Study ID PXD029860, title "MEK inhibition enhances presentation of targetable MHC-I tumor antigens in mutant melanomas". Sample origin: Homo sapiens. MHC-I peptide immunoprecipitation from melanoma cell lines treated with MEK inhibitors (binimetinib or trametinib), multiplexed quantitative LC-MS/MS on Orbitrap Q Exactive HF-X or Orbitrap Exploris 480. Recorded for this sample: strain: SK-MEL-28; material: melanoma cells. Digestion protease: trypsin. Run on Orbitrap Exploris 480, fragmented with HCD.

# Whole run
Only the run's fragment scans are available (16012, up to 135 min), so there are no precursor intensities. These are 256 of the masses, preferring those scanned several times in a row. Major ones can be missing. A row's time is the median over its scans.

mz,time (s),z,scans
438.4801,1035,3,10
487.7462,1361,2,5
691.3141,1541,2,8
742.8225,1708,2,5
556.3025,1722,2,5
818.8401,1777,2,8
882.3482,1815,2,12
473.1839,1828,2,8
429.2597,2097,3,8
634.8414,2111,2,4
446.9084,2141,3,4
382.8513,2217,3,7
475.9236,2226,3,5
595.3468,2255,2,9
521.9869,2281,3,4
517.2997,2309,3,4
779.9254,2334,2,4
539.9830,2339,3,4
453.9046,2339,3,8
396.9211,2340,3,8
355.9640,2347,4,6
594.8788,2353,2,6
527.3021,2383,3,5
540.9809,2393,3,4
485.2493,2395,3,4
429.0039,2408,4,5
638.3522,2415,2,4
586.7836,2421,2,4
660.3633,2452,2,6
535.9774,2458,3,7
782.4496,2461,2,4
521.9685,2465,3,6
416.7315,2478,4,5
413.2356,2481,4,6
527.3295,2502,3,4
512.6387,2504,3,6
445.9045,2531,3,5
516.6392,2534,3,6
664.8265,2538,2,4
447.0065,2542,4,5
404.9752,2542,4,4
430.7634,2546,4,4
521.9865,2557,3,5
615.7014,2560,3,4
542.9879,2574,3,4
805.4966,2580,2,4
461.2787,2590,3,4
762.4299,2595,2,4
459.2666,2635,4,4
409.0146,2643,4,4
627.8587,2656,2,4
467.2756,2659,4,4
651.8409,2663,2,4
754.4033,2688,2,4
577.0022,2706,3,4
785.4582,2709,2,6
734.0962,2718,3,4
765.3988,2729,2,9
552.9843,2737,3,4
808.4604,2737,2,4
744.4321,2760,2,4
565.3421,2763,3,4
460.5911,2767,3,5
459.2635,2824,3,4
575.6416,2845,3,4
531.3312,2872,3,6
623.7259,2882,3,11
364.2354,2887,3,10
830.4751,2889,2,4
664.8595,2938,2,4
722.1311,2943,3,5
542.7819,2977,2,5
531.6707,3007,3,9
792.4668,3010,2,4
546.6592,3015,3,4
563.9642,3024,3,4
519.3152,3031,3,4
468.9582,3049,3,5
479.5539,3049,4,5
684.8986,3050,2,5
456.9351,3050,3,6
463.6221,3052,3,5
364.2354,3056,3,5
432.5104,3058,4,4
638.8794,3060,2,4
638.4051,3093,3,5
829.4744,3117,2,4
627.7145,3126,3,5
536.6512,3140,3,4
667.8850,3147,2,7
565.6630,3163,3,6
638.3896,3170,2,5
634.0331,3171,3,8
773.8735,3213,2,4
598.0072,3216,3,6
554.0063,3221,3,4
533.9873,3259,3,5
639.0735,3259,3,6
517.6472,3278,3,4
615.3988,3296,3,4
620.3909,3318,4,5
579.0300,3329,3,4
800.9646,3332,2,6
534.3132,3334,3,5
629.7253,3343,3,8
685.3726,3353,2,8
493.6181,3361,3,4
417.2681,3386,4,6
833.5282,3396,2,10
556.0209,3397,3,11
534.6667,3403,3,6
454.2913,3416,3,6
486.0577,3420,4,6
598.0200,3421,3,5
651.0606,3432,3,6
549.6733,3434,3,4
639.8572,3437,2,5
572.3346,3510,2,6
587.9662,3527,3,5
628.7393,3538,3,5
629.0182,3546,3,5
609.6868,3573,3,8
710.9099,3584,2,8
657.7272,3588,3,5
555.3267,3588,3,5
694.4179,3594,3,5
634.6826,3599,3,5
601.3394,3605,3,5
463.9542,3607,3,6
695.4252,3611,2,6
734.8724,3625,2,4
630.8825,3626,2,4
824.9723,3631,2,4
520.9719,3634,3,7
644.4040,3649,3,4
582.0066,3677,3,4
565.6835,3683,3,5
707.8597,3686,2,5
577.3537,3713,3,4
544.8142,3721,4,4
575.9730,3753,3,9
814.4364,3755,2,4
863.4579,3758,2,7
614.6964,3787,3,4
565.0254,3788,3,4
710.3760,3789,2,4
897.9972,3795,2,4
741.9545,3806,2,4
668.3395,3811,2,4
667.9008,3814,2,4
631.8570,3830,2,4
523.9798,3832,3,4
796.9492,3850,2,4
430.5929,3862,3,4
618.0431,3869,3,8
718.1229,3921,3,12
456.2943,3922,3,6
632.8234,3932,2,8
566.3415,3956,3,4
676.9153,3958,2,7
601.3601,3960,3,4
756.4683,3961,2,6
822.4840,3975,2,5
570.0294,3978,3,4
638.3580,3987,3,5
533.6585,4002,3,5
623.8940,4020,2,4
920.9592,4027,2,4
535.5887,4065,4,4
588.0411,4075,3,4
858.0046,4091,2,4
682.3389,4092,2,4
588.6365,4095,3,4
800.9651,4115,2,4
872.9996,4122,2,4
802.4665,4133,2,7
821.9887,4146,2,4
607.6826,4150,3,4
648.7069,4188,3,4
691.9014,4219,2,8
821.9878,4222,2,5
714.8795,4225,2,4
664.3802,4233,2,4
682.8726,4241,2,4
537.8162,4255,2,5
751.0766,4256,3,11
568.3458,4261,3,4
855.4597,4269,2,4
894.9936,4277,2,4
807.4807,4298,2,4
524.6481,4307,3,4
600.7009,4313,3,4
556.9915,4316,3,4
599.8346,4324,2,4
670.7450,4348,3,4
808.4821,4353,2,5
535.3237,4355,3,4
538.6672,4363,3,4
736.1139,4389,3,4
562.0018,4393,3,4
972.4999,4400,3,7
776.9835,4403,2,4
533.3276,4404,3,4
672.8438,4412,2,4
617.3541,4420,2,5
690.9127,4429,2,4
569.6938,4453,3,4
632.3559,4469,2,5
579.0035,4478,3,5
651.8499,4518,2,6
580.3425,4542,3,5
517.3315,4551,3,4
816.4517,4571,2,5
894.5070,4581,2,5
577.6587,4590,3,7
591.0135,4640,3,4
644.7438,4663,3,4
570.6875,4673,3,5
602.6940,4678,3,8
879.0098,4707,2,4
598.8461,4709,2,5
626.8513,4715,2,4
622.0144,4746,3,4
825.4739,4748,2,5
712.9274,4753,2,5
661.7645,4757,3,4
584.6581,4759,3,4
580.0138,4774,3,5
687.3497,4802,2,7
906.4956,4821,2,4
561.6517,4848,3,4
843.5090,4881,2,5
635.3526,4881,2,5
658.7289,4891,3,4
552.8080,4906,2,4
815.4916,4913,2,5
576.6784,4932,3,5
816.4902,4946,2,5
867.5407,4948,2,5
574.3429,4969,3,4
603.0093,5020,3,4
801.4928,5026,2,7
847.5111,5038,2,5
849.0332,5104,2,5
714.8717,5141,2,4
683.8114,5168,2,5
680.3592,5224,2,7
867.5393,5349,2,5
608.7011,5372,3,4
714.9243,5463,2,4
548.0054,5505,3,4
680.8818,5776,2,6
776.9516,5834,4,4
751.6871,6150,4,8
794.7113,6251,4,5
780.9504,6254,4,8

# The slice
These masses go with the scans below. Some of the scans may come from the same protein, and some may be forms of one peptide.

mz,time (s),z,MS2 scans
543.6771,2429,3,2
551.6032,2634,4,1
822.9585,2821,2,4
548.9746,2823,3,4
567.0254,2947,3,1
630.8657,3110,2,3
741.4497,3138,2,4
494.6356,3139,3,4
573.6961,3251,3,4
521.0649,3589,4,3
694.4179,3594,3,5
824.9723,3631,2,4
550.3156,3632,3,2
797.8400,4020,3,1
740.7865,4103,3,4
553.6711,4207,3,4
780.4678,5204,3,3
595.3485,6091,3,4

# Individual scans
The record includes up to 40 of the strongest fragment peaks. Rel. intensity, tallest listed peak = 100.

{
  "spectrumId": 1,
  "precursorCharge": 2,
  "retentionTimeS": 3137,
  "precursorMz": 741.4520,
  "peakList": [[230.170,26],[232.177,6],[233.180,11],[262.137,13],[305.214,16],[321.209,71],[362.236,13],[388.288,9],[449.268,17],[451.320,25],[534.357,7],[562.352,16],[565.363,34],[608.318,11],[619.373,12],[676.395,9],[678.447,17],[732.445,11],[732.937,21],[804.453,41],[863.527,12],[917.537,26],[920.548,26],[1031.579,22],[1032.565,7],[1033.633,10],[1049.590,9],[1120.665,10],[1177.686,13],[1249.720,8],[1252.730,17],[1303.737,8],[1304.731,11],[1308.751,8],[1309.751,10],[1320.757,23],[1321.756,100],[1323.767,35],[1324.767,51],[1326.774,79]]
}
ID: (tmtpro)-GSLGGQINK(tmtpro) 99%
From: DNA-dependent protein kinase catalytic subunit (PRKDC, P78527)
Identified fragments: [(305.214, "tag ion"), (362.236, "b1"), (449.268, "b2"), (451.320, "y1"), (534.357, "a3"), (562.352, "b3"), (565.363, "y2"), (619.373, "b4"), (676.395, "b5"), (678.447, "y3"), (732.445, "precursor-H2O++"), (732.937, "precursor-NH3++"), (804.453, "b6"), (863.527, "y5"), (917.537, "b7"), (920.548, "y6"), (1031.579, "b8"), (1033.633, "y7"), (1120.665, "y8")]

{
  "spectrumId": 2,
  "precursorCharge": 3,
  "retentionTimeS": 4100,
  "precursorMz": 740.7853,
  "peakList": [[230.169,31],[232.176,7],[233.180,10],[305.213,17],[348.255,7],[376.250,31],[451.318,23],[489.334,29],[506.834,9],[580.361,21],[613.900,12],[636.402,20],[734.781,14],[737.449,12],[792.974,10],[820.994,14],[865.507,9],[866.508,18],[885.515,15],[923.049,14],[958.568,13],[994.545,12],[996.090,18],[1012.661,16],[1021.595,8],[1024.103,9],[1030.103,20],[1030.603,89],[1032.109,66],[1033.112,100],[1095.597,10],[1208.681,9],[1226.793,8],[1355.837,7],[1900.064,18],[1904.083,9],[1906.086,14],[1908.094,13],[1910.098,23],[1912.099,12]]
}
ID: (tmtpro)-AIFTQETIK(tmtpro)EK(tmtpro) 99%
From: TATA element modulatory factor (TMF1, P82094)
Identified fragments: [(305.213, "tag ion"), (348.255, "a1"), (376.250, "b1"), (451.318, "y1"), (489.334, "b2"), (506.834, "y3++"), (580.361, "y2"), (613.900, "y5++"), (636.402, "b3"), (734.781, "precursor-H2O+++"), (737.449, "b4"), (792.974, "y8++"), (820.994, "b9++"), (865.507, "b5"), (866.508, "y9++"), (885.515, "b10++"), (923.049, "y10++"), (994.545, "b6"), (1012.661, "y3"), (1095.597, "b7"), (1208.681, "b8"), (1226.793, "y5"), (1355.837, "y6")]

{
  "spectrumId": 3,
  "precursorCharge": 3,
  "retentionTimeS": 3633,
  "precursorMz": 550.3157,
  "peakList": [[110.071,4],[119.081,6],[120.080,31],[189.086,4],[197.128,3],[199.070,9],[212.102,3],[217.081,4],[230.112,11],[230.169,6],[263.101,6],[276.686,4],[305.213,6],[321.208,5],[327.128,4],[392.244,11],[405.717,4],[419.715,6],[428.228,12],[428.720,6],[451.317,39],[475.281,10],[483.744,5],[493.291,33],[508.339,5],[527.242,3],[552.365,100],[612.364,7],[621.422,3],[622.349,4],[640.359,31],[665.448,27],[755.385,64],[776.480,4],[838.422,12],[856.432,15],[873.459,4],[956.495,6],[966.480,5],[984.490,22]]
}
ID: (tmtpro)-STFDTQITK(tmtpro) 99%
From: DNA-dependent protein kinase catalytic subunit (PRKDC, P78527)
Identified fragments: [(120.080, "immonium F"), (189.086, "internal DT-CO"), (199.070, "internal DT-H2O"), (212.102, "internal TQ-H2O"), (217.081, "internal DT"), (230.112, "internal TQ"), (263.101, "internal FD"), (276.686, "y2++"), (305.213, "tag ion"), (392.244, "b1"), (451.317, "y1"), (475.281, "b2-H2O"), (493.291, "b2"), (552.365, "y2"), (612.364, "a3"), (622.349, "b3-H2O"), (640.359, "b3"), (665.448, "y3"), (755.385, "b4"), (776.480, "y4-NH3"), (838.422, "b5-H2O"), (856.432, "b5"), (956.495, "a6"), (966.480, "b6-H2O"), (984.490, "b6")]

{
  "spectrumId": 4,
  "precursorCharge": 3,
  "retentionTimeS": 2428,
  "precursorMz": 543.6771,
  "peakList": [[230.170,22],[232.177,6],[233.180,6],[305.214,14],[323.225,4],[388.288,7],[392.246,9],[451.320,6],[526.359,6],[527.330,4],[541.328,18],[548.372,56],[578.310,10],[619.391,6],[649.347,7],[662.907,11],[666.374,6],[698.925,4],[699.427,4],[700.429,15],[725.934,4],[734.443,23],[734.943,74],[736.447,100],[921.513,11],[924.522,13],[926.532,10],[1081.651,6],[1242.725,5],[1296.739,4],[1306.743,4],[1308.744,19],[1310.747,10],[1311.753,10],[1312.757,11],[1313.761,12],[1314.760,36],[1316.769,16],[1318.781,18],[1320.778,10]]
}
ID: (tmtpro)-SGEAK(tmtpro)PK(tmtpro) 98%
From: Histone H1.4 (H1-4, P10412) (or a close relative)
Identified fragments: [(305.214, "tag ion"), (392.246, "b1"), (451.320, "y1"), (526.359, "y4++"), (541.328, "b5++"), (548.372, "y2"), (578.310, "b3"), (619.391, "y6++"), (649.347, "b4"), (1081.651, "b5")]

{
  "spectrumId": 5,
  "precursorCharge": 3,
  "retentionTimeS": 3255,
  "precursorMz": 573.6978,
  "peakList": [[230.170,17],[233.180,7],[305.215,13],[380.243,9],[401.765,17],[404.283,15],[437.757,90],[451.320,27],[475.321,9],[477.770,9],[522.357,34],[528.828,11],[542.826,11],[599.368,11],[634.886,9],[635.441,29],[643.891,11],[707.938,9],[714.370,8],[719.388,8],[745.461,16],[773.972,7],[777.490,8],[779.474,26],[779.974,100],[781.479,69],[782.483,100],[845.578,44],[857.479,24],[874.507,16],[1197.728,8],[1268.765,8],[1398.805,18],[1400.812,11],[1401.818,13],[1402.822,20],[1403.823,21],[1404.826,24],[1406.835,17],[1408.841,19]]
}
ID: (tmtpro)-VAQRDPIIAK(tmtpro) 99%
From: DNA-dependent protein kinase catalytic subunit (PRKDC, P78527)
Identified fragments: [(305.215, "tag ion"), (380.243, "b4++"), (404.283, "b1"), (437.757, "b5++"), (451.320, "y1"), (475.321, "b2"), (477.770, "b6-NH3++"), (522.357, "y2"), (542.826, "b7++"), (599.368, "b8++"), (634.886, "b9++"), (635.441, "y3"), (845.578, "y5"), (857.479, "b5-NH3"), (874.507, "b5"), (1197.728, "b8"), (1268.765, "b9")]

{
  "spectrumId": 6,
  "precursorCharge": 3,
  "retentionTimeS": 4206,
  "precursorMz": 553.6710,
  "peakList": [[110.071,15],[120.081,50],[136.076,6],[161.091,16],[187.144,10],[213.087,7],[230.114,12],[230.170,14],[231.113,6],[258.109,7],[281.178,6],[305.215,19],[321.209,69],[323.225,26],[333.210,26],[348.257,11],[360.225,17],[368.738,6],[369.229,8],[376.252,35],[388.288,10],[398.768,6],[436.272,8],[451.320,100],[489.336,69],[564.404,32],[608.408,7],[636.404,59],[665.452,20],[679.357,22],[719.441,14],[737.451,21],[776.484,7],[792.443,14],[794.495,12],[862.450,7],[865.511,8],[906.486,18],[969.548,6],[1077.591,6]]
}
Compared with scan 2, the neutral mass is about 561.34 Da lighter. Recurring here: scan 2's b1, b2, b3, b4, b5 and y1. Moved by the same mass: scan 2's y5 to 665.452 (y3 here), y6 to 794.495 (y4 here).
ID: (tmtpro)-AIFTQETIK(tmtpro) 99%
From: TATA element modulatory factor (TMF1, P82094)
Identified fragments: [(120.081, "immonium F"), (230.114, "internal TQ"), (258.109, "internal QE"), (305.215, "tag ion"), (348.257, "a1"), (376.252, "b1"), (451.320, "y1"), (489.336, "b2"), (564.404, "y2"), (608.408, "a3"), (636.404, "b3"), (665.452, "y3"), (719.441, "b4-H2O"), (737.451, "b4"), (776.484, "y4-H2O"), (794.495, "y4"), (865.511, "b5"), (1077.591, "b7-H2O")]

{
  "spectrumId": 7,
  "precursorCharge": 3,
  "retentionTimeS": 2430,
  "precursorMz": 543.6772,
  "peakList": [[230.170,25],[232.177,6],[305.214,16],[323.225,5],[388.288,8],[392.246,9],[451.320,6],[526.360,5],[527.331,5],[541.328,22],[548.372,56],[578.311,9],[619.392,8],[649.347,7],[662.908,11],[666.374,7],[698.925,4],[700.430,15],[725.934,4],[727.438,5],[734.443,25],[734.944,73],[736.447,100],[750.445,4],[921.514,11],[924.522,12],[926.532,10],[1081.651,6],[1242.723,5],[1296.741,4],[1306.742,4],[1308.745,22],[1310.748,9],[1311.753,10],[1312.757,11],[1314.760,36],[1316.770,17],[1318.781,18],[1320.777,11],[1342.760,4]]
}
Same precursor as scan 4 and at about the same time. Recurring here: scan 4's b3, b4, b5, b5++, y1, y2, y4++ and y6++.
ID: (tmtpro)-SGEAK(tmtpro)PK(tmtpro) 98%
From: Histone H1.4 (H1-4, P10412) (or a close relative)
Identified fragments: [(305.214, "tag ion"), (392.246, "b1"), (451.320, "y1"), (526.360, "y4++"), (541.328, "b5++"), (548.372, "y2"), (578.311, "b3"), (619.392, "y6++"), (649.347, "b4"), (1081.651, "b5")]

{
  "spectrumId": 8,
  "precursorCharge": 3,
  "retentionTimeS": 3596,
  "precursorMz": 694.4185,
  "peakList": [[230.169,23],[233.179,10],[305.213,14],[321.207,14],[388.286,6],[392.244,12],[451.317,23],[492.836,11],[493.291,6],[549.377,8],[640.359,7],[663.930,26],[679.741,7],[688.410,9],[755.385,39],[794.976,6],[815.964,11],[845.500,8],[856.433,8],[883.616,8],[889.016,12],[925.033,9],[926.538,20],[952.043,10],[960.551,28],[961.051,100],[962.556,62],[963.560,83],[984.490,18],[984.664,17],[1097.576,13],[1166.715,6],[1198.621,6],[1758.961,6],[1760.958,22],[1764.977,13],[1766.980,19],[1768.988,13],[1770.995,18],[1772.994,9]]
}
Against scan 3, the neutral mass is about 432.31 Da heavier. The peaks in common include that scan's b1, b2, b3, b4, b5, b6 and y1. Moved by the same mass, divided by the ion's charge: scan 3's y2 to 984.664 (y3 here), y2++ to 492.836 (y3++ here).
ID: (tmtpro)-STFDTQITK(tmtpro)K(tmtpro) 99%
From: DNA-dependent protein kinase catalytic subunit (PRKDC, P78527)
Identified fragments: [(305.213, "tag ion"), (392.244, "b1"), (451.317, "y1"), (492.836, "y3++"), (493.291, "b2"), (549.377, "y4++"), (640.359, "b3"), (663.930, "y6++"), (688.410, "precursor-H2O+++"), (755.385, "b4"), (794.976, "y8++"), (815.964, "b9++"), (845.500, "y9++"), (856.433, "b5"), (883.616, "y2"), (984.490, "b6"), (984.664, "y3"), (1097.576, "b7"), (1198.621, "b8")]

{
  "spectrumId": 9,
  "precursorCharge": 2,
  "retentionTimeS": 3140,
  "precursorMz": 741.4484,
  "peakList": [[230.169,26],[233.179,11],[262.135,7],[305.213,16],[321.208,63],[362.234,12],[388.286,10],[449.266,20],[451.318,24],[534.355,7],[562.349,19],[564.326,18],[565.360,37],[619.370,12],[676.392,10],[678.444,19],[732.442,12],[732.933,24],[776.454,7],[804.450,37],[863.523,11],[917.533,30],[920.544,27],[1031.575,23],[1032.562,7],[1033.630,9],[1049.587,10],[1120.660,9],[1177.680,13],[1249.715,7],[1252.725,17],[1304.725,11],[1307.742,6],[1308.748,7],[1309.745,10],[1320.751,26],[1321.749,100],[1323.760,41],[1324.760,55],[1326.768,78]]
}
The same precursor as scan 1 and at about the same time. Shared peaks include that scan's b8, y1, y2, y3, y5, y6, y7 and y8.
ID: (tmtpro)-GSLGGQINK(tmtpro) 99%
From: DNA-dependent protein kinase catalytic subunit (PRKDC, P78527)
Identified fragments: [(305.213, "tag ion"), (362.234, "b1"), (449.266, "b2"), (451.318, "y1"), (534.355, "a3"), (562.349, "b3"), (565.360, "y2"), (619.370, "b4"), (676.392, "b5"), (678.444, "y3"), (732.442, "precursor-H2O++"), (732.933, "precursor-NH3++"), (776.454, "a6"), (804.450, "b6"), (863.523, "y5"), (917.533, "b7"), (920.544, "y6"), (1031.575, "b8"), (1033.630, "y7"), (1120.660, "y8")]

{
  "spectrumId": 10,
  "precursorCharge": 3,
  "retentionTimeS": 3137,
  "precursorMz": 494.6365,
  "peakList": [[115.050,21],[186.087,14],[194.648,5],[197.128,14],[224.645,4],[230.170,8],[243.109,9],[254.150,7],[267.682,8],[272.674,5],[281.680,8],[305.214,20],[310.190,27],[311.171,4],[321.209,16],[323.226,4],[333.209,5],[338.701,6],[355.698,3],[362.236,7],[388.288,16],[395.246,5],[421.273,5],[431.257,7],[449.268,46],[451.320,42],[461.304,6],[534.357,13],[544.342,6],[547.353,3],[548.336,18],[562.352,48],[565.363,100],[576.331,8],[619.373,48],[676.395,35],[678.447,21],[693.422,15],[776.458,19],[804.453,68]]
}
Same neutral mass as scan 1, in a different charge state and at about the same time. Recurring here: that scan's b2, b3, b4, b5, b6, y1, y2 and y3.
ID: (tmtpro)-GSLGGQINK(tmtpro) 99%
From: DNA-dependent protein kinase catalytic subunit (PRKDC, P78527)
Identified fragments: [(115.050, "internal GG"), (186.087, "internal GQ"), (243.109, "internal GGQ"), (305.214, "tag ion"), (362.236, "b1"), (395.246, "y4-NH3++"), (421.273, "a2"), (431.257, "b2-H2O"), (449.268, "b2"), (451.320, "y1"), (534.357, "a3"), (544.342, "b3-H2O"), (547.353, "y2-H2O"), (548.336, "y2-NH3"), (562.352, "b3"), (565.363, "y2"), (619.373, "b4"), (676.395, "b5"), (678.447, "y3"), (776.458, "a6"), (804.453, "b6")]

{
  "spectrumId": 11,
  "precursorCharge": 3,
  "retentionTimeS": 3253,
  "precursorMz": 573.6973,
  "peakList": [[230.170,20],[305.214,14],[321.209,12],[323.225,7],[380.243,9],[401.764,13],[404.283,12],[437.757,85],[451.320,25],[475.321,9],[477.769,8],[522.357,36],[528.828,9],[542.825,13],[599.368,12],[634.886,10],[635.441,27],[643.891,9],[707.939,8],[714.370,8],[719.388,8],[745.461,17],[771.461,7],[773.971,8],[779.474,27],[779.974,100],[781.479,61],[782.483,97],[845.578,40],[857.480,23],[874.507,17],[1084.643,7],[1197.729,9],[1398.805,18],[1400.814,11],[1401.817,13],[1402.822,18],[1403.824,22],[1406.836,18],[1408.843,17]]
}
Same precursor as scan 5 and at about the same time. Recurring here: scan 5's b7++, b8, b8++, b9++, y1, y2, y3 and y5.
ID: (tmtpro)-VAQRDPIIAK(tmtpro) 99%
From: DNA-dependent protein kinase catalytic subunit (PRKDC, P78527)
Identified fragments: [(305.214, "tag ion"), (380.243, "b4++"), (404.283, "b1"), (437.757, "b5++"), (451.320, "y1"), (475.321, "b2"), (477.769, "b6-NH3++"), (522.357, "y2"), (542.825, "b7++"), (599.368, "b8++"), (634.886, "b9++"), (635.441, "y3"), (845.578, "y5"), (857.480, "b5-NH3"), (874.507, "b5"), (1084.643, "b7"), (1197.729, "b8")]

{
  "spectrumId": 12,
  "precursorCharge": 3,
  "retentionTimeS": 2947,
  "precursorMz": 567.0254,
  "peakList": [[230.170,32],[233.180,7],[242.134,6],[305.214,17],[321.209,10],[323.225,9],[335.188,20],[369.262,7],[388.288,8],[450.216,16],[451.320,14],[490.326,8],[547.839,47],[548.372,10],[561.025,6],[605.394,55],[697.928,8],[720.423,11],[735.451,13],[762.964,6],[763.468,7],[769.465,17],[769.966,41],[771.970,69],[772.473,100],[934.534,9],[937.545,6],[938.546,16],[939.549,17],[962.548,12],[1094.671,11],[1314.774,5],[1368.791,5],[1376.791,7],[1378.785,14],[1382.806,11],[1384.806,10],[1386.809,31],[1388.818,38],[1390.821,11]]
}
ID: (tmtpro)-K(tmtpro)LEDGPK(tmtpro) 99%
From: Elongation factor 1-alpha 1 (EEF1A1, P68104) (or a close relative)
Identified fragments: [(305.214, "tag ion"), (369.262, "b1++"), (451.320, "y1"), (490.326, "b3++"), (547.839, "b4++"), (548.372, "y2"), (561.025, "precursor-H2O+++"), (605.394, "y3"), (720.423, "y4"), (962.548, "y6"), (1094.671, "b4")]

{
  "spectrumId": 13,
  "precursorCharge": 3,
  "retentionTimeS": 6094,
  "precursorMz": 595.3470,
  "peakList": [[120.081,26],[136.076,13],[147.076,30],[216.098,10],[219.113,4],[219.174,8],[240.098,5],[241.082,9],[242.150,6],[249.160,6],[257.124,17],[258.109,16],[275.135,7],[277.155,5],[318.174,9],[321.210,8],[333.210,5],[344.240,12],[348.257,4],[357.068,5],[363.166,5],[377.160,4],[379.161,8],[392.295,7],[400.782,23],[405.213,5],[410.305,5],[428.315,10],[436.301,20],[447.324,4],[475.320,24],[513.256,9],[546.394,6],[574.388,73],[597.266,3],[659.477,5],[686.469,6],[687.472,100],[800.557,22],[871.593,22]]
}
ID: (tmtpro)-GLVLIAFSQYLQQ 99%
From: Albumin (ALB, P02769, Bos taurus), a common contaminant
Identified fragments: [(120.081, "immonium F"), (136.076, "immonium Y"), (147.076, "y1"), (216.098, "internal SQ"), (219.113, "internal AF"), (242.150, "internal LQ"), (249.160, "internal YL-CO"), (257.124, "y2-H2O"), (258.109, "y2-NH3"), (275.135, "y2"), (277.155, "internal YL"), (363.166, "internal FSQ"), (379.161, "internal SQY"), (405.213, "internal QYL"), (447.324, "a2"), (475.320, "b2"), (546.394, "a3"), (574.388, "b3"), (659.477, "a4"), (687.472, "b4"), (800.557, "b5"), (871.593, "b6")]

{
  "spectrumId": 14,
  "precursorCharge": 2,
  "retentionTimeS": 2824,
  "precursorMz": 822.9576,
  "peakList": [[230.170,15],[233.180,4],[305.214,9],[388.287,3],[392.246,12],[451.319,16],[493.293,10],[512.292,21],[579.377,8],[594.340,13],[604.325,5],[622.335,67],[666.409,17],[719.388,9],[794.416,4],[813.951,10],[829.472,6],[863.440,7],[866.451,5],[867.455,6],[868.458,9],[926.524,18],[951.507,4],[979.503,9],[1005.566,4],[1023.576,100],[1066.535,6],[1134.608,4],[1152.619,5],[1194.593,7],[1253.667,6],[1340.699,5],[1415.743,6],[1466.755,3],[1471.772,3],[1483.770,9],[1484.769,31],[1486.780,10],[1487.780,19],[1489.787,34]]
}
ID: (tmtpro)-STEPPYSQK(tmtpro) 99%
From: Elongation factor 1-alpha 1 (EEF1A1, P68104) (or a close relative)
Identified fragments: [(305.214, "tag ion"), (392.246, "b1"), (451.319, "y1"), (493.293, "b2"), (512.292, "y6++"), (579.377, "y2"), (594.340, "a3"), (604.325, "b3-H2O"), (622.335, "b3"), (666.409, "y3"), (719.388, "b4"), (813.951, "precursor-H2O++"), (829.472, "y4"), (926.524, "y5"), (951.507, "a6"), (979.503, "b6"), (1005.566, "y6-H2O"), (1023.576, "y6"), (1066.535, "b7"), (1134.608, "y7-H2O"), (1152.619, "y7"), (1194.593, "b8"), (1253.667, "y8")]

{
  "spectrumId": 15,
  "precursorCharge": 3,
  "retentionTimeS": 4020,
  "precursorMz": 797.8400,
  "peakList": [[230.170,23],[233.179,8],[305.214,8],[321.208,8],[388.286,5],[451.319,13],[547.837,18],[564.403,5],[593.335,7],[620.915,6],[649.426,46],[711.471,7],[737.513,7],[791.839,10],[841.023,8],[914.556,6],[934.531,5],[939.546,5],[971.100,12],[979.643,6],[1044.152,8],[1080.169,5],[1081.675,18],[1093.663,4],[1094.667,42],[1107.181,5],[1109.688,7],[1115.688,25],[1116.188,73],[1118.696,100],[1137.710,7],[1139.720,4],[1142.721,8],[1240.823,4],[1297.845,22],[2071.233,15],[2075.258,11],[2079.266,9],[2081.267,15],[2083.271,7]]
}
Against scan 12, this peptide measures about 692.44 Da heavier. The peaks in common include scan 12's b4, b4++ and y1. Moved by the same mass: scan 12's y2 to 1240.823 (y5 here), y3 to 1297.845 (y6 here).
ID: (tmtpro)-K(tmtpro)LEDGPK(tmtpro)FLK(tmtpro) 99%
From: Elongation factor 1-alpha 1 (EEF1A1, P68104) (or a close relative)
Identified fragments: [(305.214, "tag ion"), (451.319, "y1"), (547.837, "b4++"), (564.403, "y2"), (620.915, "y5++"), (649.426, "y6++"), (711.471, "y3"), (737.513, "b1"), (791.839, "precursor-H2O+++"), (841.023, "b7++"), (914.556, "b8++"), (971.100, "b9++"), (979.643, "b3"), (1094.667, "b4"), (1240.823, "y5"), (1297.845, "y6")]

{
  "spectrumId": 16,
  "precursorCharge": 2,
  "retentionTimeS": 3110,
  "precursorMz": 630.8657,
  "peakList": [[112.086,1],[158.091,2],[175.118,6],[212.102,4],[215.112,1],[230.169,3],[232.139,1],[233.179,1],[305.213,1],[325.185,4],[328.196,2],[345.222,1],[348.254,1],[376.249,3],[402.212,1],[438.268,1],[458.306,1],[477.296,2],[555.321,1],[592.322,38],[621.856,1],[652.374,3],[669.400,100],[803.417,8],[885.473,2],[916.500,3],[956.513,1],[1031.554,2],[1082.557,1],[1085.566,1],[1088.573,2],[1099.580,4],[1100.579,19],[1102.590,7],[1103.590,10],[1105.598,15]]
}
ID: (tmtpro)-ATDPNILGR 99%
From: DNA-dependent protein kinase catalytic subunit (PRKDC, P78527)
Identified fragments: [(112.086, "immonium R-NH3"), (158.091, "y1-NH3"), (175.118, "y1"), (212.102, "internal PN"), (215.112, "y2-NH3"), (232.139, "y2"), (305.213, "tag ion"), (325.185, "internal PNI"), (328.196, "y3-NH3"), (345.222, "y3"), (348.254, "a1"), (376.249, "b1"), (438.268, "internal PNIL"), (458.306, "y4"), (477.296, "b2"), (555.321, "y5-NH3"), (592.322, "b3"), (621.856, "precursor-H2O++"), (652.374, "y6-NH3"), (669.400, "y6"), (803.417, "b5"), (885.473, "y8"), (916.500, "b6")]

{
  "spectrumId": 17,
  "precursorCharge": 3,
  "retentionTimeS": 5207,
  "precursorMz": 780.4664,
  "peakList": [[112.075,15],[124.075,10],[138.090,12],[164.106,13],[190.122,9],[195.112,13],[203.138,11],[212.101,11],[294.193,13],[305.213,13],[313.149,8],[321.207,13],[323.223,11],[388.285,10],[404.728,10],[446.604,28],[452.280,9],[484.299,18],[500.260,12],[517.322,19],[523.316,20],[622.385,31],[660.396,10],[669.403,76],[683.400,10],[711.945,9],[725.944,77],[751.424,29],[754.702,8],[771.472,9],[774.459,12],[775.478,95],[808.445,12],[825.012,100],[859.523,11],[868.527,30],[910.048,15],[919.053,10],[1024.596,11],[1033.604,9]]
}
ID: (tmtpro)-FAVEGPK(tmtpro)LVVSTQTALA 99%
From: Albumin (ALB, P02769, Bos taurus), a common contaminant
Identified fragments: [(203.138, "y2"), (305.213, "tag ion"), (452.280, "b1"), (523.316, "b2"), (622.385, "b3"), (660.396, "b7-H2O++"), (669.403, "b7++"), (725.944, "b8++"), (751.424, "b4"), (774.459, "precursor-H2O+++"), (775.478, "b9++"), (808.445, "b5"), (825.012, "b10++"), (859.523, "b11-H2O++"), (868.527, "b11++"), (910.048, "b12-H2O++"), (919.053, "b12++"), (1024.596, "b14-H2O++"), (1033.604, "b14++")]

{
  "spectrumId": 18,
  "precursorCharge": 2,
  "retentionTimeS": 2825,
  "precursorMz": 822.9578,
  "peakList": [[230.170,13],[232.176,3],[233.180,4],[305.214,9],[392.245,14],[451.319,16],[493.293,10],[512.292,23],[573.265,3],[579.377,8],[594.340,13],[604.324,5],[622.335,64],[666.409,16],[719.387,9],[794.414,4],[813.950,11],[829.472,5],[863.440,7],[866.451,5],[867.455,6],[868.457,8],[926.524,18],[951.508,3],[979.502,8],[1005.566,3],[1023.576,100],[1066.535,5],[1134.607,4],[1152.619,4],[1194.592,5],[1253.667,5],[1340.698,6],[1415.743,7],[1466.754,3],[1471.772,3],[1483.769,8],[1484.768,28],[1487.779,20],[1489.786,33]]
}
The same precursor as scan 14 and at about the same time. The peaks in common include scan 14's y2, y3, y4, y5, y6, y6++, y7 and y8.
ID: (tmtpro)-STEPPYSQK(tmtpro) 99%
From: Elongation factor 1-alpha 1 (EEF1A1, P68104) (or a close relative)
Identified fragments: [(305.214, "tag ion"), (392.245, "b1"), (451.319, "y1"), (493.293, "b2"), (512.292, "y6++"), (573.265, "internal PPYSQ"), (579.377, "y2"), (594.340, "a3"), (604.324, "b3-H2O"), (622.335, "b3"), (666.409, "y3"), (719.387, "b4"), (813.950, "precursor-H2O++"), (829.472, "y4"), (926.524, "y5"), (951.508, "a6"), (979.502, "b6"), (1005.566, "y6-H2O"), (1023.576, "y6"), (1066.535, "b7"), (1134.607, "y7-H2O"), (1152.619, "y7"), (1194.592, "b8"), (1253.667, "y8")]

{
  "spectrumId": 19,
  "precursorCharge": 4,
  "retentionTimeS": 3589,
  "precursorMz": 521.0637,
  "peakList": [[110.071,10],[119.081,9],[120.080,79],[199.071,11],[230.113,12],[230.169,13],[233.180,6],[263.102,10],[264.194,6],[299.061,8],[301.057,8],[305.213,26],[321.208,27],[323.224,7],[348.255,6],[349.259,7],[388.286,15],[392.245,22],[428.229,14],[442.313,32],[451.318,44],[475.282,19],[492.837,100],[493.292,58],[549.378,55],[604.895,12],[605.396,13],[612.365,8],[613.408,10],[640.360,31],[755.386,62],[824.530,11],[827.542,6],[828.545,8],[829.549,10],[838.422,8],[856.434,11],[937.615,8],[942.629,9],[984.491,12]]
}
The same neutral mass as scan 8, in a different charge state and at about the same time. Recurring here: scan 8's b2, b3, b4, b5, b6, y1, y3++ and y4++.
ID: (tmtpro)-STFDTQITK(tmtpro)K(tmtpro) 99%
From: DNA-dependent protein kinase catalytic subunit (PRKDC, P78527)
Identified fragments: [(120.080, "immonium F"), (230.113, "internal TQ"), (263.102, "internal FD"), (305.213, "tag ion"), (392.245, "b1"), (442.313, "y2++"), (451.318, "y1"), (475.282, "b2-H2O"), (492.837, "y3++"), (493.292, "b2"), (549.378, "y4++"), (604.895, "y5-NH3++"), (605.396, "y5-NH3++ isotope"), (612.365, "a3"), (613.408, "y5++"), (640.360, "b3"), (755.386, "b4"), (838.422, "b5-H2O"), (856.434, "b5"), (984.491, "b6")]

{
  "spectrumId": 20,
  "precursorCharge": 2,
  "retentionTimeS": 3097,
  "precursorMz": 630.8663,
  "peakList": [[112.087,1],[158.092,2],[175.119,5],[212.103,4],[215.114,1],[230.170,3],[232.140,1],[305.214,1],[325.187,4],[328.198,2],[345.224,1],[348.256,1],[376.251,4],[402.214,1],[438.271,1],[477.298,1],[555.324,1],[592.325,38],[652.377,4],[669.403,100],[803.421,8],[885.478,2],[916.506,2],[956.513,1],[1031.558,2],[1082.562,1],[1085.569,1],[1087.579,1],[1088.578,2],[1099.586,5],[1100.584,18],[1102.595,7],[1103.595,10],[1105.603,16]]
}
The same precursor as scan 16 and at about the same time. The peaks in common include scan 16's b3, b5, b6, y1, y2, y3, y6 and y8.
ID: (tmtpro)-ATDPNILGR 99%
From: DNA-dependent protein kinase catalytic subunit (PRKDC, P78527)
Identified fragments: [(112.087, "immonium R-NH3"), (158.092, "y1-NH3"), (175.119, "y1"), (212.103, "internal PN"), (215.114, "y2-NH3"), (232.140, "y2"), (305.214, "tag ion"), (325.187, "internal PNI"), (328.198, "y3-NH3"), (345.224, "y3"), (348.256, "a1"), (376.251, "b1"), (438.271, "internal PNIL"), (477.298, "b2"), (555.324, "y5-NH3"), (592.325, "b3"), (652.377, "y6-NH3"), (669.403, "y6"), (803.421, "b5"), (885.478, "y8"), (916.506, "b6")]

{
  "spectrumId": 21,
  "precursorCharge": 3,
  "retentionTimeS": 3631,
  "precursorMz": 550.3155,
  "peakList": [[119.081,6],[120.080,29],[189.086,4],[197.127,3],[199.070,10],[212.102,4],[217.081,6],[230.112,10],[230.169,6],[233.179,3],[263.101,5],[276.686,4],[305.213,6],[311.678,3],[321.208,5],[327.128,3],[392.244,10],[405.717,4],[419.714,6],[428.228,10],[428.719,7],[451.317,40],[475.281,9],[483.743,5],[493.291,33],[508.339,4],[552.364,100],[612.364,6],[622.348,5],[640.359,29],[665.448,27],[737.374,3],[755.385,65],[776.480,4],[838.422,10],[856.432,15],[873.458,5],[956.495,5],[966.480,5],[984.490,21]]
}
The same precursor as scan 3 and at about the same time. Recurring here: scan 3's b3, b4, b5, b6, y1, y2, y2++ and y3.
ID: (tmtpro)-STFDTQITK(tmtpro) 99%
From: DNA-dependent protein kinase catalytic subunit (PRKDC, P78527)
Identified fragments: [(120.080, "immonium F"), (189.086, "internal DT-CO"), (199.070, "internal DT-H2O"), (212.102, "internal TQ-H2O"), (217.081, "internal DT"), (230.112, "internal TQ"), (263.101, "internal FD"), (276.686, "y2++"), (305.213, "tag ion"), (392.244, "b1"), (451.317, "y1"), (475.281, "b2-H2O"), (493.291, "b2"), (552.364, "y2"), (612.364, "a3"), (622.348, "b3-H2O"), (640.359, "b3"), (665.448, "y3"), (737.374, "b4-H2O"), (755.385, "b4"), (776.480, "y4-NH3"), (838.422, "b5-H2O"), (856.432, "b5"), (956.495, "a6"), (966.480, "b6-H2O"), (984.490, "b6")]

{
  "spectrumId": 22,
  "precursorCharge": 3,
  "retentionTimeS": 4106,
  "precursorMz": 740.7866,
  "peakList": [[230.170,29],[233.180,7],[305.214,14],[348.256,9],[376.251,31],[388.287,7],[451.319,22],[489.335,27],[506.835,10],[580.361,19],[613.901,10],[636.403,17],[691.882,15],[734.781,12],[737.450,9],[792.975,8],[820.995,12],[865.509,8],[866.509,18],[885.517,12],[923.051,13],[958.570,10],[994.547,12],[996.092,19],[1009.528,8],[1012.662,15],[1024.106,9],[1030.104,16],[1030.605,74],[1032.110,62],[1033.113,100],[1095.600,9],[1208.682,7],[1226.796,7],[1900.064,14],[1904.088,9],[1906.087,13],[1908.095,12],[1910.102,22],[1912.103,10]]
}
The same precursor as scan 2 and at about the same time. The peaks in common include that scan's y2, y3, y3++, y5, y5++, y8++, y9++ and y10++.
ID: (tmtpro)-AIFTQETIK(tmtpro)EK(tmtpro) 99%
From: TATA element modulatory factor (TMF1, P82094)
Identified fragments: [(305.214, "tag ion"), (348.256, "a1"), (376.251, "b1"), (451.319, "y1"), (489.335, "b2"), (506.835, "y3++"), (580.361, "y2"), (613.901, "y5++"), (636.403, "b3"), (734.781, "precursor-H2O+++"), (737.450, "b4"), (792.975, "y8++"), (820.995, "b9++"), (865.509, "b5"), (866.509, "y9++"), (885.517, "b10++"), (923.051, "y10++"), (994.547, "b6"), (1012.662, "y3"), (1095.600, "b7"), (1208.682, "b8"), (1226.796, "y5")]

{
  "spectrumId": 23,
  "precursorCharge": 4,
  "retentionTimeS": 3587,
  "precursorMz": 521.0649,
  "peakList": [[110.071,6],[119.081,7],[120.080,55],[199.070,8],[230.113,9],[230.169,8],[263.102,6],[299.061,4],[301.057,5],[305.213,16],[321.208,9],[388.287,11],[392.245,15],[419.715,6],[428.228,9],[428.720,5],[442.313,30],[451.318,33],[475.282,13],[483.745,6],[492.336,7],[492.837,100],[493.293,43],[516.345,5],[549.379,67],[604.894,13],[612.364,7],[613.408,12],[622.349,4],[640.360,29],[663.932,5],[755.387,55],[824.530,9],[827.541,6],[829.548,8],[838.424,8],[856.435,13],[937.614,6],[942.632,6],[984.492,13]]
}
Same neutral mass as scan 8, in a different charge state and at about the same time. Recurring here: that scan's b3, b4, b5, b6, y1, y3++, y4++ and y6++.
ID: (tmtpro)-STFDTQITK(tmtpro)K(tmtpro) 99%
From: DNA-dependent protein kinase catalytic subunit (PRKDC, P78527)
Identified fragments: [(120.080, "immonium F"), (230.113, "internal TQ"), (263.102, "internal FD"), (305.213, "tag ion"), (392.245, "b1"), (442.313, "y2++"), (451.318, "y1"), (475.282, "b2-H2O"), (492.837, "y3++"), (493.293, "b2"), (549.379, "y4++"), (604.894, "y5-NH3++"), (612.364, "a3"), (613.408, "y5++"), (622.349, "b3-H2O"), (640.360, "b3"), (663.932, "y6++"), (755.387, "b4"), (838.424, "b5-H2O"), (856.435, "b5"), (984.492, "b6")]

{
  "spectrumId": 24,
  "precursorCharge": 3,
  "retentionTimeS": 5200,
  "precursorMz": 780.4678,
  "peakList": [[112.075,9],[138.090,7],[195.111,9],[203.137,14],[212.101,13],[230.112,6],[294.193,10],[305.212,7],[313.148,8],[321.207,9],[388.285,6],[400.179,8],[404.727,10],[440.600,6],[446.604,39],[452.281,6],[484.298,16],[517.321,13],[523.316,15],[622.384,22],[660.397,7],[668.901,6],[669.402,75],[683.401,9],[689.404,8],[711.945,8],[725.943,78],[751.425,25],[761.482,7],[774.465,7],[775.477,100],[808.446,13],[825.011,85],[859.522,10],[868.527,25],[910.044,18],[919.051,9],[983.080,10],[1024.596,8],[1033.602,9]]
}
Same precursor as scan 17 and at about the same time. The peaks in common include scan 17's b7++, b8++, b9++, b10++, b11++, b12++, b14++ and y2.
ID: (tmtpro)-FAVEGPK(tmtpro)LVVSTQTALA 99%
From: Albumin (ALB, P02769, Bos taurus), a common contaminant
Identified fragments: [(203.137, "y2"), (212.101, "internal TQ-H2O"), (230.112, "internal TQ"), (305.212, "tag ion"), (452.281, "b1"), (523.316, "b2"), (622.384, "b3"), (660.397, "b7-H2O++"), (669.402, "b7++"), (725.943, "b8++"), (751.425, "b4"), (775.477, "b9++"), (808.446, "b5"), (825.011, "b10++"), (859.522, "b11-H2O++"), (868.527, "b11++"), (910.044, "b12-H2O++"), (919.051, "b12++"), (983.080, "b13++"), (1024.596, "b14-H2O++"), (1033.602, "b14++")]

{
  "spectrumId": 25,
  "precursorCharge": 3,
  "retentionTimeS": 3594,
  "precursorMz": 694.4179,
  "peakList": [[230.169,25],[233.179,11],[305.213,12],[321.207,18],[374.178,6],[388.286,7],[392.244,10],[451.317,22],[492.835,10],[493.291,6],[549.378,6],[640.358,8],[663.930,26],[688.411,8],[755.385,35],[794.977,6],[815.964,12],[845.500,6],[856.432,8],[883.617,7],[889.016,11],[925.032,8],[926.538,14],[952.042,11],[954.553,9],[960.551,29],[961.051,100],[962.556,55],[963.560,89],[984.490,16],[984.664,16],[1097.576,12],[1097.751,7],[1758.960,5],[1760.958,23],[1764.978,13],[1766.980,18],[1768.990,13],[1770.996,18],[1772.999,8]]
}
The same neutral mass as scan 23, at another charge and at about the same time. The peaks in common include that scan's b3, b4, b5, b6, y1, y3++, y4++ and y6++.
ID: (tmtpro)-STFDTQITK(tmtpro)K(tmtpro) 99%
From: DNA-dependent protein kinase catalytic subunit (PRKDC, P78527)
Identified fragments: [(305.213, "tag ion"), (392.244, "b1"), (451.317, "y1"), (492.835, "y3++"), (493.291, "b2"), (549.378, "y4++"), (640.358, "b3"), (663.930, "y6++"), (688.411, "precursor-H2O+++"), (755.385, "b4"), (794.977, "y8++"), (815.964, "b9++"), (845.500, "y9++"), (856.432, "b5"), (883.617, "y2"), (984.490, "b6"), (984.664, "y3"), (1097.576, "b7"), (1097.751, "y4")]

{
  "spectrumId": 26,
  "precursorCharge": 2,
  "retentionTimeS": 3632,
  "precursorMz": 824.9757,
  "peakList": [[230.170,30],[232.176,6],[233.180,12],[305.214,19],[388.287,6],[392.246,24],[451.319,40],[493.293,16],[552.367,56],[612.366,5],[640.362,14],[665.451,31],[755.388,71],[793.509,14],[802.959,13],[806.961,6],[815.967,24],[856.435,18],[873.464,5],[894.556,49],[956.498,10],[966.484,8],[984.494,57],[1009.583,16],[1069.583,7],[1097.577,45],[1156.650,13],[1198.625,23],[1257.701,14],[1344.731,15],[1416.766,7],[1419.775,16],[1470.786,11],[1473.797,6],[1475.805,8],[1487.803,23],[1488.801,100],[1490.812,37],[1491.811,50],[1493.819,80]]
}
The same neutral mass as scan 3, at another charge and at about the same time. Recurring here: that scan's b2, b3, b4, b5, b6, y1, y2 and y3.
ID: (tmtpro)-STFDTQITK(tmtpro) 99%
From: DNA-dependent protein kinase catalytic subunit (PRKDC, P78527)
Identified fragments: [(305.214, "tag ion"), (392.246, "b1"), (451.319, "y1"), (493.293, "b2"), (552.367, "y2"), (612.366, "a3"), (640.362, "b3"), (665.451, "y3"), (755.388, "b4"), (793.509, "y4"), (815.967, "precursor-H2O++"), (856.435, "b5"), (894.556, "y5"), (956.498, "a6"), (966.484, "b6-H2O"), (984.494, "b6"), (1009.583, "y6"), (1069.583, "a7"), (1097.577, "b7"), (1156.650, "y7"), (1198.625, "b8"), (1257.701, "y8")]

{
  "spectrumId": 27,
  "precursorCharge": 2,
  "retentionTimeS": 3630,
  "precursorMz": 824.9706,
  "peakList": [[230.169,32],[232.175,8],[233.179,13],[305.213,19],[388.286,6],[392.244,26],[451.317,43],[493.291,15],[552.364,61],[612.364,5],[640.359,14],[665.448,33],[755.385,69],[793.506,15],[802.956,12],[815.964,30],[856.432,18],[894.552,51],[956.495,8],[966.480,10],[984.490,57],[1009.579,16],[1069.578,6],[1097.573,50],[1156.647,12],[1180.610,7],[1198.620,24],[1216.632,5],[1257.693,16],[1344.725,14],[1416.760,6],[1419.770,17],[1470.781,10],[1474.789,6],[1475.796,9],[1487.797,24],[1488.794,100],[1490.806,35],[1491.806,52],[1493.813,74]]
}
The same neutral mass as scan 3, at another charge and at about the same time. Recurring here: scan 3's b2, b3, b4, b5, b6, y1, y2 and y3.
ID: (tmtpro)-STFDTQITK(tmtpro) 99%
From: DNA-dependent protein kinase catalytic subunit (PRKDC, P78527)
Identified fragments: [(305.213, "tag ion"), (392.244, "b1"), (451.317, "y1"), (493.291, "b2"), (552.364, "y2"), (612.364, "a3"), (640.359, "b3"), (665.448, "y3"), (755.385, "b4"), (793.506, "y4"), (815.964, "precursor-H2O++"), (856.432, "b5"), (894.552, "y5"), (956.495, "a6"), (966.480, "b6-H2O"), (984.490, "b6"), (1009.579, "y6"), (1069.578, "a7"), (1097.573, "b7"), (1156.647, "y7"), (1180.610, "b8-H2O"), (1198.620, "b8"), (1257.693, "y8")]

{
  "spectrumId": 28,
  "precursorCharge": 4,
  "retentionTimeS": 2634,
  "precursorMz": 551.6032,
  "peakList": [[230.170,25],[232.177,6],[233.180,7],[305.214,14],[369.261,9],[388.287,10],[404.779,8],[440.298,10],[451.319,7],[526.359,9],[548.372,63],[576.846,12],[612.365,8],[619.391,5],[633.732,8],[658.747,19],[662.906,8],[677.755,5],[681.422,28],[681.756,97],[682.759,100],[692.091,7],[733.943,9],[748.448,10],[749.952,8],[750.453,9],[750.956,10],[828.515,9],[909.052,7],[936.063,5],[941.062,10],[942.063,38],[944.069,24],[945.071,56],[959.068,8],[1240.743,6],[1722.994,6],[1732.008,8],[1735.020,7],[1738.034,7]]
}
Compared with scan 7, the neutral mass is about 574.37 Da heavier. The peaks in common include that scan's y1, y2, y4++ and y6++. Shifted by that mass, divided by the ion's charge: that scan's b5++ to 828.515 (b8++ here).
ID: (tmtpro)-K(tmtpro)AASGEAK(tmtpro)PK(tmtpro) 99%
From: Histone H1.4 (H1-4, P10412) (or a close relative)
Identified fragments: [(305.214, "tag ion"), (369.261, "b1++"), (404.779, "b2++"), (440.298, "b3++"), (451.319, "y1"), (526.359, "y4++"), (548.372, "y2"), (576.846, "b6++"), (612.365, "b7++"), (619.391, "y6++"), (662.906, "y7++"), (733.943, "y9++"), (828.515, "b8++")]

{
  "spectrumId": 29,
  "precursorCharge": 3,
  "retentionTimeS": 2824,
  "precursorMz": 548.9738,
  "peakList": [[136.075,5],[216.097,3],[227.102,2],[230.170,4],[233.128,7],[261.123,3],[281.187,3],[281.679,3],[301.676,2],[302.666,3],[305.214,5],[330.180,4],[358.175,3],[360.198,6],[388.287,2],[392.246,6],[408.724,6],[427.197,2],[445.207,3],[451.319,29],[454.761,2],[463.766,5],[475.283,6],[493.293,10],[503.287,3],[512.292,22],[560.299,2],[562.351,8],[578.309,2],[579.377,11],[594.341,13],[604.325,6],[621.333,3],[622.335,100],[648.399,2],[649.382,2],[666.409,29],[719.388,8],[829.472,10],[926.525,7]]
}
Same neutral mass as scan 14, in a different charge state and at about the same time. Recurring here: that scan's b3, b4, y1, y2, y3, y4, y5 and y6++.
ID: (tmtpro)-STEPPYSQK(tmtpro) 99%
From: Elongation factor 1-alpha 1 (EEF1A1, P68104) (or a close relative)
Identified fragments: [(136.075, "immonium Y"), (216.097, "internal SQ"), (227.102, "internal EP"), (233.128, "internal PY-CO"), (261.123, "internal PY"), (281.679, "y2-NH3++"), (305.214, "tag ion"), (358.175, "internal PPY"), (392.246, "b1"), (445.207, "internal PPYS"), (451.319, "y1"), (454.761, "y5-H2O++"), (463.766, "y5++"), (475.283, "b2-H2O"), (493.293, "b2"), (503.287, "y6-H2O++"), (512.292, "y6++"), (562.351, "y2-NH3"), (579.377, "y2"), (594.341, "a3"), (604.325, "b3-H2O"), (622.335, "b3"), (648.399, "y3-H2O"), (649.382, "y3-NH3"), (666.409, "y3"), (719.388, "b4"), (829.472, "y4"), (926.525, "y5")]

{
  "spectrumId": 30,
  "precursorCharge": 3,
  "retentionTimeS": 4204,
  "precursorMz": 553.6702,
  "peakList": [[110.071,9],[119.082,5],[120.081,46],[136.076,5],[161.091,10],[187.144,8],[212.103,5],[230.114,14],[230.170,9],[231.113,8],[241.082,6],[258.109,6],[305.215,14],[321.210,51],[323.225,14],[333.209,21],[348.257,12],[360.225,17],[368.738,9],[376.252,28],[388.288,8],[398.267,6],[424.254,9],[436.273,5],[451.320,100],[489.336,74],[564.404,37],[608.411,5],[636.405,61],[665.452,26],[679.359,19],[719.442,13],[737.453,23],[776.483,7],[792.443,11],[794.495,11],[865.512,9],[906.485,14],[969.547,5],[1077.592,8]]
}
Same precursor as scan 6 and at about the same time. The peaks in common include that scan's b2, b3, b4, b5, y1, y2, y3 and y4.
ID: (tmtpro)-AIFTQETIK(tmtpro) 99%
From: TATA element modulatory factor (TMF1, P82094)
Identified fragments: [(120.081, "immonium F"), (212.103, "internal TQ-H2O"), (230.114, "internal TQ"), (258.109, "internal QE"), (305.215, "tag ion"), (348.257, "a1"), (376.252, "b1"), (451.320, "y1"), (489.336, "b2"), (564.404, "y2"), (608.411, "a3"), (636.405, "b3"), (665.452, "y3"), (719.442, "b4-H2O"), (737.453, "b4"), (776.483, "y4-H2O"), (794.495, "y4"), (865.512, "b5"), (1077.592, "b7-H2O")]

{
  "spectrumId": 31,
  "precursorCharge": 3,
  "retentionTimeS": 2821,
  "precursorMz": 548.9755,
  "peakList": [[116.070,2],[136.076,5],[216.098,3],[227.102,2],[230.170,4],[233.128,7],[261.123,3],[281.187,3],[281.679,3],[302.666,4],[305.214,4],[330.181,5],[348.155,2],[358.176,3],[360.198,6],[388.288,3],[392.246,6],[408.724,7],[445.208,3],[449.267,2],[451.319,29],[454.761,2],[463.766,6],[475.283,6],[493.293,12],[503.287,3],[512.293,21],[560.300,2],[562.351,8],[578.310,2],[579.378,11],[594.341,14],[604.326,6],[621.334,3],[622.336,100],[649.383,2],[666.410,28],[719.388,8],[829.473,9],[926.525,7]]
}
The same neutral mass as scan 18, in a different charge state and at about the same time. Recurring here: scan 18's b3, b4, y1, y2, y3, y4, y5 and y6++.
ID: (tmtpro)-STEPPYSQK(tmtpro) 99%
From: Elongation factor 1-alpha 1 (EEF1A1, P68104) (or a close relative)
Identified fragments: [(136.076, "immonium Y"), (216.098, "internal SQ"), (227.102, "internal EP"), (233.128, "internal PY-CO"), (261.123, "internal PY"), (281.679, "y2-NH3++"), (305.214, "tag ion"), (348.155, "internal PYS"), (358.176, "internal PPY"), (392.246, "b1"), (445.208, "internal PPYS"), (451.319, "y1"), (454.761, "y5-H2O++"), (463.766, "y5++"), (475.283, "b2-H2O"), (493.293, "b2"), (503.287, "y6-H2O++"), (512.293, "y6++"), (562.351, "y2-NH3"), (579.378, "y2"), (594.341, "a3"), (604.326, "b3-H2O"), (622.336, "b3"), (649.383, "y3-NH3"), (666.410, "y3"), (719.388, "b4"), (829.473, "y4"), (926.525, "y5")]

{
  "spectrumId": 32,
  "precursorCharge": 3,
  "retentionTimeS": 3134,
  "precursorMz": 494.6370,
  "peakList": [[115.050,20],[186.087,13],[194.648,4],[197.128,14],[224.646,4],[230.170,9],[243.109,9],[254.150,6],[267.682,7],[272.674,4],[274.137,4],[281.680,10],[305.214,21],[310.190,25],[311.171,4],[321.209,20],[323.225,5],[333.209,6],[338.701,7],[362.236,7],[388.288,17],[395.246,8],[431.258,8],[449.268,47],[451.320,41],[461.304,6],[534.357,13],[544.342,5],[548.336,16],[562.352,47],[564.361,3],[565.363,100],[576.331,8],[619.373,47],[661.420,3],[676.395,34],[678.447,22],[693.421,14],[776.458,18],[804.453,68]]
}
Same neutral mass as scan 1, in a different charge state and at about the same time. Recurring here: that scan's b2, b3, b4, b5, b6, y1, y2 and y3.
ID: (tmtpro)-GSLGGQINK(tmtpro) 99%
From: DNA-dependent protein kinase catalytic subunit (PRKDC, P78527)
Identified fragments: [(115.050, "internal GG"), (186.087, "internal GQ"), (243.109, "internal GGQ"), (305.214, "tag ion"), (362.236, "b1"), (395.246, "y4-NH3++"), (431.258, "b2-H2O"), (449.268, "b2"), (451.320, "y1"), (534.357, "a3"), (544.342, "b3-H2O"), (548.336, "y2-NH3"), (562.352, "b3"), (565.363, "y2"), (619.373, "b4"), (661.420, "y3-NH3"), (676.395, "b5"), (678.447, "y3"), (776.458, "a6"), (804.453, "b6")]

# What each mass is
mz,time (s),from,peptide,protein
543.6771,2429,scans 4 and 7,(tmtpro)-SGEAK(tmtpro)PK(tmtpro),H1-4 (or a close relative)
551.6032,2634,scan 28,(tmtpro)-K(tmtpro)AASGEAK(tmtpro)PK(tmtpro),H1-4 (or a close relative)
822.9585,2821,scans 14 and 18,(tmtpro)-STEPPYSQK(tmtpro),EEF1A1 (or a close relative)
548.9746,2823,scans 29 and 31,(tmtpro)-STEPPYSQK(tmtpro),EEF1A1 (or a close relative)
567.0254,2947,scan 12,(tmtpro)-K(tmtpro)LEDGPK(tmtpro),EEF1A1 (or a close relative)
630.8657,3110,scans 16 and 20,(tmtpro)-ATDPNILGR,PRKDC
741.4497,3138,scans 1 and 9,(tmtpro)-GSLGGQINK(tmtpro),PRKDC
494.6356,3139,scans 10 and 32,(tmtpro)-GSLGGQINK(tmtpro),PRKDC
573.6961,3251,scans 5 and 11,(tmtpro)-VAQRDPIIAK(tmtpro),PRKDC
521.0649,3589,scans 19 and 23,(tmtpro)-STFDTQITK(tmtpro)K(tmtpro),PRKDC
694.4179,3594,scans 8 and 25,(tmtpro)-STFDTQITK(tmtpro)K(tmtpro),PRKDC
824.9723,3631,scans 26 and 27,(tmtpro)-STFDTQITK(tmtpro),PRKDC
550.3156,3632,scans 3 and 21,(tmtpro)-STFDTQITK(tmtpro),PRKDC
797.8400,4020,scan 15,(tmtpro)-K(tmtpro)LEDGPK(tmtpro)FLK(tmtpro),EEF1A1 (or a close relative)
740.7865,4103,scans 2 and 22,(tmtpro)-AIFTQETIK(tmtpro)EK(tmtpro),TMF1
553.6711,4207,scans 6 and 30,(tmtpro)-AIFTQETIK(tmtpro),TMF1
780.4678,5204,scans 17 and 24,(tmtpro)-FAVEGPK(tmtpro)LVVSTQTALA,"ALB of Bos taurus, a contaminant"
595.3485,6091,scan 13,(tmtpro)-GLVLIAFSQYLQQ,"ALB of Bos taurus, a contaminant"

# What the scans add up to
- Scans 1, 3, 5, 8, 9, 10, 11, 16, 19, 20, 21, 23, 25, 26, 27 and 32: 5 peptides of DNA-dependent protein kinase catalytic subunit (PRKDC, P78527). These scans cover residues 860-868, 1861-1870, 2797-2806 and 4111-4119 of its 4128 residues.
- Scans 2, 6, 22 and 30: 2 peptides of TATA element modulatory factor (TMF1, P82094). These scans cover residues 909-919 of its 1093 residues.
- Scans 4, 7 and 28: 2 peptides of Histone H1.4 (H1-4, P10412). These scans cover residues 110-119 of its 219 residues. Each could also come from a close relative.
- Scans 12, 14, 15, 18, 29 and 31: 3 peptides of Elongation factor 1-alpha 1 (EEF1A1, P68104). These scans cover residues 157-165 and 386-395 of its 462 residues. Each could also come from a close relative.
- Scans 13, 17 and 24: 2 peptides of Albumin (ALB, P02769, Bos taurus), a common contaminant. These scans cover residues 45-57 and 591-607 of its 607 residues.